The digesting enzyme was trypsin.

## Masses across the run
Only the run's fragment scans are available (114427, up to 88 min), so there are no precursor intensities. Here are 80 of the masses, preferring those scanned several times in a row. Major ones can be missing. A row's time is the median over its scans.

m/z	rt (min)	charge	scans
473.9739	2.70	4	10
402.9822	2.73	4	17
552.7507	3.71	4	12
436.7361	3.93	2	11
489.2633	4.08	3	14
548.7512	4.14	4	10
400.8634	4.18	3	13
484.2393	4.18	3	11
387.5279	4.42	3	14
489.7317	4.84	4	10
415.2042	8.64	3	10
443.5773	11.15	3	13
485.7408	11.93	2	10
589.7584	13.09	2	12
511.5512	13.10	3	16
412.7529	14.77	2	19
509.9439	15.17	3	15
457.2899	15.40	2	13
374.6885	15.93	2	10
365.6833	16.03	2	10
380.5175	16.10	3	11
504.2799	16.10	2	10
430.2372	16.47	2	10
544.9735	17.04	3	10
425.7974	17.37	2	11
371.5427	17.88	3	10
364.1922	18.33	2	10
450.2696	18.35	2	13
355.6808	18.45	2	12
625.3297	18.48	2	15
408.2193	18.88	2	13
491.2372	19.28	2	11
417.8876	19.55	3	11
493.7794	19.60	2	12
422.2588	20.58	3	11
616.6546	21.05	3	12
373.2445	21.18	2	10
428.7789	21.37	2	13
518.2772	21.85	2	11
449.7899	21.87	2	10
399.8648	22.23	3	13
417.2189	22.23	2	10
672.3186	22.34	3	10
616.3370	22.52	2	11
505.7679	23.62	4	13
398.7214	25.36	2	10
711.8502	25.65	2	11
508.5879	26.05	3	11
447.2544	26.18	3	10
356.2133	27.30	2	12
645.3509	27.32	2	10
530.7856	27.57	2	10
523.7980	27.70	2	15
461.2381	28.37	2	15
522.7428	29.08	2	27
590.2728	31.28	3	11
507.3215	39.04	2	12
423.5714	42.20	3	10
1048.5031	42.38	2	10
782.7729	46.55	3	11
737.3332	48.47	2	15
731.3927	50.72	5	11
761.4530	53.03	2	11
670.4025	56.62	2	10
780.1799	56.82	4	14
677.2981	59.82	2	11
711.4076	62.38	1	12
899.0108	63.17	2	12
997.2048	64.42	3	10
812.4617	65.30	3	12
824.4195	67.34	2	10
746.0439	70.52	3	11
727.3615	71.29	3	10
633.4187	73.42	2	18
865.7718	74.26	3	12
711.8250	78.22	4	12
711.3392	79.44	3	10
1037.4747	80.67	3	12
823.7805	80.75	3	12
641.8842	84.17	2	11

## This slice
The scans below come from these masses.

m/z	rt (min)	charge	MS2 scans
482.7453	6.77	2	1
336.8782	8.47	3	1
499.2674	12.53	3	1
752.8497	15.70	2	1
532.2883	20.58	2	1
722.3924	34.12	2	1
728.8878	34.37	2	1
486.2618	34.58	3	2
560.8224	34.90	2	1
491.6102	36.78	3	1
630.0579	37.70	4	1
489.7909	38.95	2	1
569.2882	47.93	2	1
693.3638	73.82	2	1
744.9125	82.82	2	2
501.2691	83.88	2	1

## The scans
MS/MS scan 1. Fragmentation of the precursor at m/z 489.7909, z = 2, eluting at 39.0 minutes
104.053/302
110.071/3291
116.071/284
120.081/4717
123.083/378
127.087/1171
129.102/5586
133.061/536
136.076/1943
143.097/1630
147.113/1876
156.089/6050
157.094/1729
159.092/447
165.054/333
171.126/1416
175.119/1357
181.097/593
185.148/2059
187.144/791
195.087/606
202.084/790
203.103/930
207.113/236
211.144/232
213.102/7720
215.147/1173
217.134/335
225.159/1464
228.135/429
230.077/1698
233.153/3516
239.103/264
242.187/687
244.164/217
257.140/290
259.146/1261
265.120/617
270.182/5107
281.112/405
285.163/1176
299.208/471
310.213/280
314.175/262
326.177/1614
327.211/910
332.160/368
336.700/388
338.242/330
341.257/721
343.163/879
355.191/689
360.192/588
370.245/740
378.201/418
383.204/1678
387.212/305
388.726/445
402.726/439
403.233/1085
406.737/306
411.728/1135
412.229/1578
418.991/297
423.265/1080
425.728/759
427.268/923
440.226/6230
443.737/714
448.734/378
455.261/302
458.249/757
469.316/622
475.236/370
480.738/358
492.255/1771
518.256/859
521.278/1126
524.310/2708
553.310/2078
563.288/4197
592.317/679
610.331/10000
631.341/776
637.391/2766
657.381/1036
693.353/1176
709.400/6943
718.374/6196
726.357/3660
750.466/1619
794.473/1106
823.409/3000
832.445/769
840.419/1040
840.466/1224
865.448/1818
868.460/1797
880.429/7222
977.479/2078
Sequence: VGIVGIGGIGH
Assignment confidence: 0.99
Annotation: 383.204 -> y(4), 440.226 -> y(5) +G, 553.310 -> y(6) +I, 610.331 -> y(7) +G, 709.400 -> y(8) +V, 270.182 -> b(3) +VGI, 195.087 -> y(2)-H2O, 129.102 -> a(2), 242.187 -> a(3), 228.135 -> GIG internal, 110.071 -> H immonium

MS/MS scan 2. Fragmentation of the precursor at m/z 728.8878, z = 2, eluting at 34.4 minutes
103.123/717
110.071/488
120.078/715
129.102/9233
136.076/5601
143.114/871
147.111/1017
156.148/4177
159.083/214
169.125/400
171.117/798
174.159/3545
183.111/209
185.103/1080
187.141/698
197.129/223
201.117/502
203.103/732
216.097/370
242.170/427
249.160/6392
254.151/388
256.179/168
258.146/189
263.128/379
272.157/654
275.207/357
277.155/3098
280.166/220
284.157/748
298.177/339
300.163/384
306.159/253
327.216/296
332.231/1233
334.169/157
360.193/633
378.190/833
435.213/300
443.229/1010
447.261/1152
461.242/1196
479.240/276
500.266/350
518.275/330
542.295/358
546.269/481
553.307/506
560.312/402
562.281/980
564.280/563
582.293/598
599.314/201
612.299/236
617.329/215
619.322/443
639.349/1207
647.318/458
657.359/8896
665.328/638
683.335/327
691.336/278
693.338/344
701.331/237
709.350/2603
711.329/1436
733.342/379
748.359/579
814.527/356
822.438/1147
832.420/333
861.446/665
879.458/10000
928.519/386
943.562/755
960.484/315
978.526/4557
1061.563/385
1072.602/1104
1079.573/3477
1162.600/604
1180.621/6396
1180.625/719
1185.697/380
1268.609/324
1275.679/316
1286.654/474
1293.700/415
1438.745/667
Sequence: YLTTVGLFDDGKK
Assignment confidence: 0.99
Annotation: 147.111 -> y(1) +K, 275.207 -> y(2) +K, 332.231 -> y(3) +G, 447.261 -> y(4) +D, 562.281 -> y(5) +D, 709.350 -> y(6) +F, 822.438 -> y(7) +L, 879.458 -> y(8) +G, 978.526 -> y(9) +V, 1079.573 -> y(10) +T, 1180.621 -> y(11) +T, 1293.700 -> y(12) +L, 277.155 -> b(2) +YL, 129.102 -> y(1)-H2O, 691.336 -> y(6)-H2O, 861.446 -> y(8)-H2O, 1061.563 -> y(10)-H2O, 1162.600 -> y(11)-H2O, 582.293 -> y(11)-NH3++, 1275.679 -> y(12)-H2O, 360.193 -> b(3)-H2O, 461.242 -> b(4)-H2O, 560.312 -> b(5)-H2O, 617.329 -> b(6)-H2O, 647.318 -> b(12)-NH3++, 249.160 -> a(2), 203.103 -> TT internal, 258.146 -> TVG internal, 120.078 -> F immonium, 136.076 -> Y immonium

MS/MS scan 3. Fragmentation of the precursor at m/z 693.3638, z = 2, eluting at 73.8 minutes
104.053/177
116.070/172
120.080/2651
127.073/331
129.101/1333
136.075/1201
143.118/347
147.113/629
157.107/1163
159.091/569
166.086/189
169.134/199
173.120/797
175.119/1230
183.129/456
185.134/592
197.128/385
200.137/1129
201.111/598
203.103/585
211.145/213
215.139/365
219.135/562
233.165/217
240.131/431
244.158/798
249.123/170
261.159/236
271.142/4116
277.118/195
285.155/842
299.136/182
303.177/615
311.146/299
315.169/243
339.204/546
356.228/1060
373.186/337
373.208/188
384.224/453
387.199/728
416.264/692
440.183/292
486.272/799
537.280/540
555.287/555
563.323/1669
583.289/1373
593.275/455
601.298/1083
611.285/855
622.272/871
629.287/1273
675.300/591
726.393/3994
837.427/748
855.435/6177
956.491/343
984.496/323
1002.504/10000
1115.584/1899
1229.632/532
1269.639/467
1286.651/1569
Sequence: VGNLFEYFLQR
Assignment confidence: 0.99
Annotation: 175.119 -> y(1) +R, 303.177 -> y(2) +Q, 416.264 -> y(3) +L, 726.393 -> y(5) +YF, 855.435 -> y(6) +E, 1002.504 -> y(7) +F, 1115.584 -> y(8) +L, 1229.632 -> y(9) +N, 1286.651 -> y(10) +G, 271.142 -> b(3) +VGN, 384.224 -> b(4) +L, 157.107 -> y(1)-H2O, 837.427 -> y(6)-H2O, 984.496 -> y(7)-H2O, 129.101 -> a(2), 356.228 -> a(4), 233.165 -> LF-CO internal, 249.123 -> FE-CO internal, 261.159 -> LF internal, 277.118 -> FE internal, 285.155 -> GNL internal, 440.183 -> FEY internal, 120.080 -> F immonium, 136.075 -> Y immonium

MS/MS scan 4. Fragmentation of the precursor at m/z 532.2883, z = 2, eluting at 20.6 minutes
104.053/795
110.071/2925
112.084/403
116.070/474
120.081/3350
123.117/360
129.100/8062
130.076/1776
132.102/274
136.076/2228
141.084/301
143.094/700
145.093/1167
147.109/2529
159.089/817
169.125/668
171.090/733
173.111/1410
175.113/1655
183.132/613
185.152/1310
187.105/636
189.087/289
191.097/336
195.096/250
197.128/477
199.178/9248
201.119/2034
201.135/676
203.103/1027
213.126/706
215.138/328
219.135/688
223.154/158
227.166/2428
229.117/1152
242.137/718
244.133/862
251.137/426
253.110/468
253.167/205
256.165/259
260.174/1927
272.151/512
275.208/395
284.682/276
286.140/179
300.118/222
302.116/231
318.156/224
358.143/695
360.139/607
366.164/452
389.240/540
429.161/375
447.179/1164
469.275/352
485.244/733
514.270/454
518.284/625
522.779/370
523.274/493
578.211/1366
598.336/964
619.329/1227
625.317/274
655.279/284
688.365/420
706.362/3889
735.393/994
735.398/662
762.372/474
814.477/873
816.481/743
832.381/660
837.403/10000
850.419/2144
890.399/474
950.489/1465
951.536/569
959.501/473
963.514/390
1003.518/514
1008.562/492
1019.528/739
Sequence: LLMSTEEIK
Assignment confidence: 0.50
Alternative assignments: LIMSTEEIK, 0.50
Leucine and isoleucine cannot be told apart here.
Annotation for the first candidate: 389.240 -> y(3) +EIK, 518.284 -> y(4) +E, 619.329 -> y(5) +T, 706.362 -> y(6) +S, 837.403 -> y(7) +M, 950.489 -> y(8) +L, 199.178 -> a(2), 360.139 -> TEE internal, 104.053 -> M immonium

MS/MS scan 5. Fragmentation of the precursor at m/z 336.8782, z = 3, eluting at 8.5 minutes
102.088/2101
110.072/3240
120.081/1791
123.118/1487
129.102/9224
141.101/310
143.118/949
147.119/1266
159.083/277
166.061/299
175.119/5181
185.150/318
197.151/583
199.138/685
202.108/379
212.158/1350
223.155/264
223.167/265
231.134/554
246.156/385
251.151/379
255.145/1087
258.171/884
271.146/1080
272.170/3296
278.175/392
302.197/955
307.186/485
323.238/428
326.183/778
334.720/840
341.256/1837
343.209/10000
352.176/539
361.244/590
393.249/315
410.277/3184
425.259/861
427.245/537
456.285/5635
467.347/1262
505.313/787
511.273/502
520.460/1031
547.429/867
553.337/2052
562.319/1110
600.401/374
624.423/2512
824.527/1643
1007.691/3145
Sequence: KVIDPIAPR
Assignment confidence: 0.99
Annotation: 175.119 -> y(1) +R, 272.170 -> y(2) +P, 343.209 -> y(3) +A, 341.256 -> b(3) +KVI, 456.285 -> b(4) +D, 553.337 -> b(5) +P, 255.145 -> y(2)-NH3, 326.183 -> y(3)-NH3

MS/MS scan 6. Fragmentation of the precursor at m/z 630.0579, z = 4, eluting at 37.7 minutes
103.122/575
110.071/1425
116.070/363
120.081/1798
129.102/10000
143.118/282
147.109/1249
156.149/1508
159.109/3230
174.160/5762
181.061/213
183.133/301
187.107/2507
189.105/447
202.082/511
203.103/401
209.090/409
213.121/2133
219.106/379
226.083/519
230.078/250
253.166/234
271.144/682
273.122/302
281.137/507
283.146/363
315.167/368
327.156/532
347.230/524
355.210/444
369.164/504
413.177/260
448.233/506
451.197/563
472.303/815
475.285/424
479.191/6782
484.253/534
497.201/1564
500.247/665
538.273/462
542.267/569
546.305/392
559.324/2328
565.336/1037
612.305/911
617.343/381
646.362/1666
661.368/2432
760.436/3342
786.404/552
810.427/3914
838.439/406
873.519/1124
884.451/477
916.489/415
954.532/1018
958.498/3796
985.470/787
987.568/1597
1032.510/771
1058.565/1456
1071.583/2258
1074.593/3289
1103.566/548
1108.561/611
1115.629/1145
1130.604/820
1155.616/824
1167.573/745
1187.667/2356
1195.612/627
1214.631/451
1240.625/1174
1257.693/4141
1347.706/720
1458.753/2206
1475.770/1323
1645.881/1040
Sequence: ENTDPSNNGLQNAAHFLEPIHAK
Assignment confidence: 0.90
Annotation: 355.210 -> y(3) +HAK, 565.336 -> y(5) +PI, 954.532 -> y(8) +FLE, 546.305 -> y(9)++ +H, 617.343 -> y(11)++ +AA, 1347.706 -> y(12) +N, 1475.770 -> y(13) +Q, 1645.881 -> y(15) +GL, 129.102 -> y(1)-H2O, 1074.593 -> y(9)-NH3, 1458.753 -> y(13)-NH3, 226.083 -> b(2)-H2O, 110.071 -> H immonium, 120.081 -> F immonium

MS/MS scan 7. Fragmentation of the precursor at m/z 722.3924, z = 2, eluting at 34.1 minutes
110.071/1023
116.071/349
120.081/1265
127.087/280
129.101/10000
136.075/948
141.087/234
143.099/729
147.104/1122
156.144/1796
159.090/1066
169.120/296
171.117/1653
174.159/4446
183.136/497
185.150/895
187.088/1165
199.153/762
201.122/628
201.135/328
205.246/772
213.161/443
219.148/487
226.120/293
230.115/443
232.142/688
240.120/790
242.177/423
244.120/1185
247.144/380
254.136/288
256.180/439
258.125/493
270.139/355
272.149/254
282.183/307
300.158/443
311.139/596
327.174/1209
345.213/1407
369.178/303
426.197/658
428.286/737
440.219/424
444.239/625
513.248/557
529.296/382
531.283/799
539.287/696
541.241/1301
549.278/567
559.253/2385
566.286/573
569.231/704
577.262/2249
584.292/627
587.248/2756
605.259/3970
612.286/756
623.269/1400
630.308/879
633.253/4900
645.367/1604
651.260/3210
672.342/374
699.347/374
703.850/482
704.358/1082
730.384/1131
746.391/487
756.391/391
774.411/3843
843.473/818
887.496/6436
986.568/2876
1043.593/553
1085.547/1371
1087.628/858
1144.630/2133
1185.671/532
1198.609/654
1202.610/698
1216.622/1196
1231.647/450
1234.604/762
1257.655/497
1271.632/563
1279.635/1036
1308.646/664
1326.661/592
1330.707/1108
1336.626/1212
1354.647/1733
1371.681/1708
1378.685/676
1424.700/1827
Sequence: IGEGTVIENSVIGR
Assignment confidence: 0.99
Annotation: 232.142 -> y(2) +GR, 645.367 -> y(6), 774.411 -> y(7) +E, 887.496 -> y(8) +I, 986.568 -> y(9) +V, 1087.628 -> y(10) +T, 1144.630 -> y(11) +G, 1330.707 -> y(13) +GE, 171.117 -> b(2) +IG, 300.158 -> b(3) +E, 756.391 -> y(7)-H2O, 440.219 -> b(5)-H2O, 539.287 -> b(6)-H2O

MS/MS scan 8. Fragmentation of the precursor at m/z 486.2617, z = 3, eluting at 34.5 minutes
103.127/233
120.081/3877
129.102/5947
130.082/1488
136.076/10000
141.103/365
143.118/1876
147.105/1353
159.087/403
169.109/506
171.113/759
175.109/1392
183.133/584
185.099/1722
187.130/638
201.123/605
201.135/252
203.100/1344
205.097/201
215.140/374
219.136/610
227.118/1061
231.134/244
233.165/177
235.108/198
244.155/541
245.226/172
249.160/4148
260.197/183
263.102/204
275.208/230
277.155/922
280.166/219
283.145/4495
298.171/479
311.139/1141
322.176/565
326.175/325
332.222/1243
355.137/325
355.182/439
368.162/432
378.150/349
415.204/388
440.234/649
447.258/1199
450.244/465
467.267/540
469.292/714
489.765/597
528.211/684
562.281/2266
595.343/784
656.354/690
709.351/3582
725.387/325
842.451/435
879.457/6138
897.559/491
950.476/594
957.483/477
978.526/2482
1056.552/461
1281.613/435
Same neutral mass as scan 2, at another charge and at about the same time. Recurring here: that scan's b(2), y(2), y(4), y(5), y(6), y(8) and y(9).
Sequence: YLTTVGLFDDGKK
Assignment confidence: 0.99
Annotation: 275.208 -> y(2) +KK, 447.258 -> y(4) +DG, 562.281 -> y(5) +D, 709.351 -> y(6) +F, 355.182 -> y(6)++, 879.457 -> y(8) +GL, 440.234 -> y(8)++, 978.526 -> y(9) +V, 489.765 -> y(9)++, 277.155 -> b(2) +YL, 129.102 -> y(1)-H2O, 249.160 -> a(2), 143.118 -> GL-CO internal, 171.113 -> GL internal, 201.123 -> TV internal, 215.140 -> LT internal, 235.108 -> FD-CO internal, 263.102 -> FD internal, 120.081 -> F immonium, 136.076 -> Y immonium

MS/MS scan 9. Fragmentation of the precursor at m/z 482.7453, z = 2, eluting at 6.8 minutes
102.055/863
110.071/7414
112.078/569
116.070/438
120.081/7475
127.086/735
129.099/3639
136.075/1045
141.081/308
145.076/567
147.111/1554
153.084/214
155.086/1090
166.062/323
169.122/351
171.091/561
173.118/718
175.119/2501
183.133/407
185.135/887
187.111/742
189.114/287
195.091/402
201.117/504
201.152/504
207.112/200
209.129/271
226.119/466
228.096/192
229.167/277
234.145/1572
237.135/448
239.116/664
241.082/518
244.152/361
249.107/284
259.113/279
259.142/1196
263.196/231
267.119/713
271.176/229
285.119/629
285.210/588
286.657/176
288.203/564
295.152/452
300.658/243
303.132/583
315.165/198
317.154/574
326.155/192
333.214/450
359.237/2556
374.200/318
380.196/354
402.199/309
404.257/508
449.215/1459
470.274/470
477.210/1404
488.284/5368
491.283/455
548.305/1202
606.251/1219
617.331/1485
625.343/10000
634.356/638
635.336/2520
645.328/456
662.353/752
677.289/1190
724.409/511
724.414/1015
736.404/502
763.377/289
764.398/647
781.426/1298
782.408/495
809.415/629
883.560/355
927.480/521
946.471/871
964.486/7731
Sequence: [Gln->pyro-Glu]-QEVHEAIR
Assignment confidence: 0.99
Annotation: 175.119 -> y(1) +R, 288.203 -> y(2) +I, 359.237 -> y(3) +A, 488.284 -> y(4) +E, 625.343 -> y(5) +H, 724.409 -> y(6) +V, 241.082 -> b(2) +[Gln->pyro-Glu]-QE, 477.210 -> b(4) +VH, 606.251 -> b(5) +E, 677.289 -> b(6) +A, 271.176 -> y(2)-NH3, 470.274 -> y(4)-H2O, 449.215 -> a(4), 964.486 -> precursor, 102.055 -> E immonium, 110.071 -> H immonium

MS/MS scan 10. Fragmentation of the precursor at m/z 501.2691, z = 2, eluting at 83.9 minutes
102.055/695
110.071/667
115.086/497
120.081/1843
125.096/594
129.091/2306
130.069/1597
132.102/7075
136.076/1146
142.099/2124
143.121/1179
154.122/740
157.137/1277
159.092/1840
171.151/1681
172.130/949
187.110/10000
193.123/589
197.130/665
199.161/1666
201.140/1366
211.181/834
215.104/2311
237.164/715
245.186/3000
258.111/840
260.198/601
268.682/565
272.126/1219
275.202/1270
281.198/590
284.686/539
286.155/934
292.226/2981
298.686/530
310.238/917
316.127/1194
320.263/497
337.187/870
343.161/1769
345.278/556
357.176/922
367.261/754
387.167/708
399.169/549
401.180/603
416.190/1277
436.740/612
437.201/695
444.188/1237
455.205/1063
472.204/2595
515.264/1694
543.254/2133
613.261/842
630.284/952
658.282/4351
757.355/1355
Sequence: DVGAEWVIL
Assignment confidence: 0.99
Annotation: 132.102 -> y(1) +L, 245.186 -> y(2) +I, 215.104 -> b(2) +DV, 272.126 -> b(3) +G, 343.161 -> b(4) +A, 472.204 -> b(5) +E, 658.282 -> b(6) +W, 757.355 -> b(7) +V, 187.110 -> a(2), 630.284 -> a(6), 258.111 -> GAE internal, 286.155 -> WV internal, 316.127 -> EW internal, 357.176 -> VGAE internal, 387.167 -> AEW internal, 444.188 -> GAEW internal, 102.055 -> E immonium, 159.092 -> W immonium

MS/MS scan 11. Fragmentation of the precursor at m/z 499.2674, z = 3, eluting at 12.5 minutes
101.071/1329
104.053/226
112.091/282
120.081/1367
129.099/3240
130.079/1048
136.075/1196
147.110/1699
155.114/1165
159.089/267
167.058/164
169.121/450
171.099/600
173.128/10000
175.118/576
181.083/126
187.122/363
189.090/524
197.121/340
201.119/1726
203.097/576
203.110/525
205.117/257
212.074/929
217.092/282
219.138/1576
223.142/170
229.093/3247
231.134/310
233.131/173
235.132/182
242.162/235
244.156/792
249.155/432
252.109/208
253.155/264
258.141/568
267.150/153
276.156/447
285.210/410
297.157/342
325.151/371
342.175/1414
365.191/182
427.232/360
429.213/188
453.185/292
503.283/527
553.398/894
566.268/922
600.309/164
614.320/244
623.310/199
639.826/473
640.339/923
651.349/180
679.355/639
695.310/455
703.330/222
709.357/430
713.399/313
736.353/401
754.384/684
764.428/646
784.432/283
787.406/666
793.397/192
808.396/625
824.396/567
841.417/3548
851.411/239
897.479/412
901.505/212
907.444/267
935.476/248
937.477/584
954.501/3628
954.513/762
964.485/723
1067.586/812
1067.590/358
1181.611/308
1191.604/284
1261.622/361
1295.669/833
Sequence: TVNNILSNHNIEK
Assignment confidence: 0.99
Annotation: 147.110 -> y(1) +K, 276.156 -> y(2) +E, 503.283 -> y(4) +NI, 640.339 -> y(5) +H, 754.384 -> y(6) +N, 841.417 -> y(7) +S, 954.501 -> y(8) +L, 1067.586 -> y(9) +I, 1295.669 -> y(11) +NN, 429.213 -> b(4), 623.310 -> y(5)-NH3, 824.396 -> y(7)-NH3, 937.477 -> y(8)-NH3, 639.826 -> y(11)-NH3++, 297.157 -> b(3)-H2O, 173.128 -> a(2), 229.093 -> NN internal, 252.109 -> NH internal, 342.175 -> NNI internal, 365.191 -> HNI internal, 453.185 -> SNHN internal

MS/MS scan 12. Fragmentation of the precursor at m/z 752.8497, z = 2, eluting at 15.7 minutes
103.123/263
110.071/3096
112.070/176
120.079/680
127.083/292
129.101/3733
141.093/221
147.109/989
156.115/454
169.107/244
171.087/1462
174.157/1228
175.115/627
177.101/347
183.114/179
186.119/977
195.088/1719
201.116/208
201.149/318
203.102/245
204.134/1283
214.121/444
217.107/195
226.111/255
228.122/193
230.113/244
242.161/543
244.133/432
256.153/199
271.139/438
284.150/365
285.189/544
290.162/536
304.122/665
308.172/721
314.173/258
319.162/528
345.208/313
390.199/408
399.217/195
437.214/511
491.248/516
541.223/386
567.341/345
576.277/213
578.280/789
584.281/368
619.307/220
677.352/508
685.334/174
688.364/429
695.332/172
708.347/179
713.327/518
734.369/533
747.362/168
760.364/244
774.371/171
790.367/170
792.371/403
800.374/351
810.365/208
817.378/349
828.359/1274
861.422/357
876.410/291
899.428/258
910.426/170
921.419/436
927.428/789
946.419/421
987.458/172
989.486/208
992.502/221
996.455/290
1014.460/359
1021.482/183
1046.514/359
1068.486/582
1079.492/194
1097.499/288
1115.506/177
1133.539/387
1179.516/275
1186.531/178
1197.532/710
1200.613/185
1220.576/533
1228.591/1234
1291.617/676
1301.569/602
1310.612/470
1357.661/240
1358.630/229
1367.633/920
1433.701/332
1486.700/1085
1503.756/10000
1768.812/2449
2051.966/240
Sequence: HGIEFEDVSTADGK
Assignment confidence: 0.99
Annotation: 204.134 -> y(2) +GK, 319.162 -> y(3) +D, 390.199 -> y(4) +A, 491.248 -> y(5) +T, 578.280 -> y(6) +S, 677.352 -> y(7) +V, 792.371 -> y(8) +D, 921.419 -> y(9) +E, 1068.486 -> y(10) +F, 1197.532 -> y(11) +E, 1310.612 -> y(12) +I, 1367.633 -> y(13) +G, 195.088 -> b(2) +HG, 308.172 -> b(3) +I, 437.214 -> b(4) +E, 584.281 -> b(5) +F, 713.327 -> b(6) +E, 828.359 -> b(7) +D, 927.428 -> b(8) +V, 1014.460 -> b(9) +S, 1115.506 -> b(10) +T, 1186.531 -> b(11) +A, 1301.569 -> b(12) +D, 129.101 -> y(1)-H2O, 774.371 -> y(8)-H2O, 1179.516 -> y(11)-H2O, 290.162 -> b(3)-H2O, 996.455 -> b(9)-H2O, 1097.499 -> b(10)-H2O, 685.334 -> a(6), 899.428 -> a(8), 110.071 -> H immonium, 120.079 -> F immonium

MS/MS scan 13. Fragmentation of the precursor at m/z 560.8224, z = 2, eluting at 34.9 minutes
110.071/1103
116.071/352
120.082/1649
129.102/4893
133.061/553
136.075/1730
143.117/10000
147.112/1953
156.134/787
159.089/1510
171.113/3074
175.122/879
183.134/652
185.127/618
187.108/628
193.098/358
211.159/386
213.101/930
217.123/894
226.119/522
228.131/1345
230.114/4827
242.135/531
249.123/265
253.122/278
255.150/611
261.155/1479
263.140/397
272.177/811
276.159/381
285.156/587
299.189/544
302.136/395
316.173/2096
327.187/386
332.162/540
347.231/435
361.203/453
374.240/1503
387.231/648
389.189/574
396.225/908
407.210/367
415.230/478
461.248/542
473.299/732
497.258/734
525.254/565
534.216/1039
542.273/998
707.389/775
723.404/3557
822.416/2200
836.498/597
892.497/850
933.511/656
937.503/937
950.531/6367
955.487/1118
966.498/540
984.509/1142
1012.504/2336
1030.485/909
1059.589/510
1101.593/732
Sequence: AVGGIYSVLNK
Assignment confidence: 0.99
Annotation: 147.112 -> y(1) +K, 261.155 -> y(2) +N, 374.240 -> y(3) +L, 473.299 -> y(4) +V, 723.404 -> y(6) +YS, 836.498 -> y(7) +I, 950.531 -> y(9) +GG, 171.113 -> b(2) +AV, 228.131 -> b(3) +G, 285.156 -> b(4) +G, 129.102 -> y(1)-H2O, 933.511 -> y(9)-NH3, 143.117 -> a(2), 187.108 -> SV internal, 136.075 -> Y immonium

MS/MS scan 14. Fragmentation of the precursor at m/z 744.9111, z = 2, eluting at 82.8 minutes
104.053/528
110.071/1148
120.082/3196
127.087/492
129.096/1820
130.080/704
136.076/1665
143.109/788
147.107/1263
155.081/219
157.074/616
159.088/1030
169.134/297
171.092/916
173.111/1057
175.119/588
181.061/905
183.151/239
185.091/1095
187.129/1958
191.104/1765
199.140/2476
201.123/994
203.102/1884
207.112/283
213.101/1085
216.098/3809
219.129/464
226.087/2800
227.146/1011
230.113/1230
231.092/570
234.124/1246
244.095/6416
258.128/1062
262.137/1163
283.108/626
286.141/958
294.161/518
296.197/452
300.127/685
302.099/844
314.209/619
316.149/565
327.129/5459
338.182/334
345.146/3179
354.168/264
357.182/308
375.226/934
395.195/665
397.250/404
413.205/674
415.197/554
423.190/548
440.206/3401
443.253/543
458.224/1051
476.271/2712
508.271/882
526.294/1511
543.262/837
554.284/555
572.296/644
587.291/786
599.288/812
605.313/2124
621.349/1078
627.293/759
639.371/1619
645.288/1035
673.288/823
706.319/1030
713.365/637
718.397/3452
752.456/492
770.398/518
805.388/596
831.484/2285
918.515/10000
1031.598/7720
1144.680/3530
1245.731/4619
Sequence: NETLLSILETIDK
Assignment confidence: 0.99
Annotation: 262.137 -> y(2) +DK, 375.226 -> y(3) +I, 476.271 -> y(4) +T, 605.313 -> y(5) +E, 718.397 -> y(6) +L, 831.484 -> y(7) +I, 918.515 -> y(8) +S, 1031.598 -> y(9) +L, 1144.680 -> y(10) +L, 1245.731 -> y(11) +T, 244.095 -> b(2) +NE, 345.146 -> b(3) +T, 458.224 -> b(4) +L, 327.129 -> b(3)-H2O, 554.284 -> b(5)-NH3, 216.098 -> a(2), 201.123 -> LS internal, 296.197 -> LLS-H2O internal, 314.209 -> LLS internal, 443.253 -> SILE internal

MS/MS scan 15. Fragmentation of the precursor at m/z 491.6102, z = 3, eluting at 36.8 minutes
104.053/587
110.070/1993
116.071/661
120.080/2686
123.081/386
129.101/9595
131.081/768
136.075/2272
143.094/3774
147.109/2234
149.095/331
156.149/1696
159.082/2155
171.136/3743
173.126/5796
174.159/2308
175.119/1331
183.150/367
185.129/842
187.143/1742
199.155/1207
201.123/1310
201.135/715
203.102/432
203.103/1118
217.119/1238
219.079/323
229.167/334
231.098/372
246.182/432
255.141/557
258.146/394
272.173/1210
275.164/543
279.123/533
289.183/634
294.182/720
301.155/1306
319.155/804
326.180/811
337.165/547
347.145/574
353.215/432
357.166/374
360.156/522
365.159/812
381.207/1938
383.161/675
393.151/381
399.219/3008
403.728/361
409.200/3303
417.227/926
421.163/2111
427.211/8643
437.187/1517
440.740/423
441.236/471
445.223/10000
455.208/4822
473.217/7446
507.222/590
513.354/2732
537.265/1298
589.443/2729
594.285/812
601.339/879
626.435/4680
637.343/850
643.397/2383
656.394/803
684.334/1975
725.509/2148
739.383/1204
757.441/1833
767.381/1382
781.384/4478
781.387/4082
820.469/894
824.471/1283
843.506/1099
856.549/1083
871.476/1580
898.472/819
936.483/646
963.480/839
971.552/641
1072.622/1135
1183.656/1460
Sequence: TGLETDMVILKPR
Assignment confidence: 0.90
Annotation: 175.119 -> y(1) +R, 272.173 -> y(2) +P, 513.354 -> y(4) +LK, 626.435 -> y(5) +I, 725.509 -> y(6) +V, 856.549 -> y(7) +M, 1072.622 -> y(9) +TD, 601.339 -> b(11)++, 1183.656 -> b(11)-H2O, 131.081 -> a(2), 104.053 -> M immonium

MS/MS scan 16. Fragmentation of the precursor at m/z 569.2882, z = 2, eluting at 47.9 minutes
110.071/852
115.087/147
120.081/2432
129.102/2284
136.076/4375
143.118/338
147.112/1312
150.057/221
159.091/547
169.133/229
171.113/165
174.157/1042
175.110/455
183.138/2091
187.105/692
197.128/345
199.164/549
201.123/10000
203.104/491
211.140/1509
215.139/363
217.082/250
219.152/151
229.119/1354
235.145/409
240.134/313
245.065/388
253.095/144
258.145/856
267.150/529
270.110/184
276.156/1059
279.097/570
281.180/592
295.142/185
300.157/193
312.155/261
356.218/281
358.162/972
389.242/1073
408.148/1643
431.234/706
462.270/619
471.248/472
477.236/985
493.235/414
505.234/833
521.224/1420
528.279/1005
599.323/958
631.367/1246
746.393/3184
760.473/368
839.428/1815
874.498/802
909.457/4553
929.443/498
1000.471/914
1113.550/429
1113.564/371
Sequence: DLYDELIEK
Assignment confidence: 0.99
Annotation: 147.112 -> y(1) +K, 276.156 -> y(2) +E, 389.242 -> y(3) +I, 631.367 -> y(5) +EL, 746.393 -> y(6) +D, 909.457 -> y(7) +Y, 229.119 -> b(2) +DL, 129.102 -> y(1)-H2O, 258.145 -> y(2)-H2O, 201.123 -> a(2), 279.097 -> YD internal, 356.218 -> ELI internal, 358.162 -> DEL internal, 471.248 -> DELI internal, 521.224 -> LYDE internal, 136.076 -> Y immonium

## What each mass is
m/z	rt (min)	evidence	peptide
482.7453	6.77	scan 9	[Gln->pyro-Glu]-QEVHEAIR
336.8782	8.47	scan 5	KVIDPIAPR
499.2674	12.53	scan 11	TVNNILSNHNIEK
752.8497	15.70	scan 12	HGIEFEDVSTADGK
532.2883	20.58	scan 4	LLMSTEEIK (I or L uncertain)
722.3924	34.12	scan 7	IGEGTVIENSVIGR
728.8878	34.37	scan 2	YLTTVGLFDDGKK
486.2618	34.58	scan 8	YLTTVGLFDDGKK
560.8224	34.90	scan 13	AVGGIYSVLNK
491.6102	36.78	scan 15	TGLETDMVILKPR
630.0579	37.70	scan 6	ENTDPSNNGLQNAAHFLEPIHAK
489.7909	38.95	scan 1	VGIVGIGGIGH
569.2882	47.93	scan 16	DLYDELIEK
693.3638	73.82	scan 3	VGNLFEYFLQR
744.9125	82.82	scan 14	NETLLSILETIDK
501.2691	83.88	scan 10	DVGAEWVIL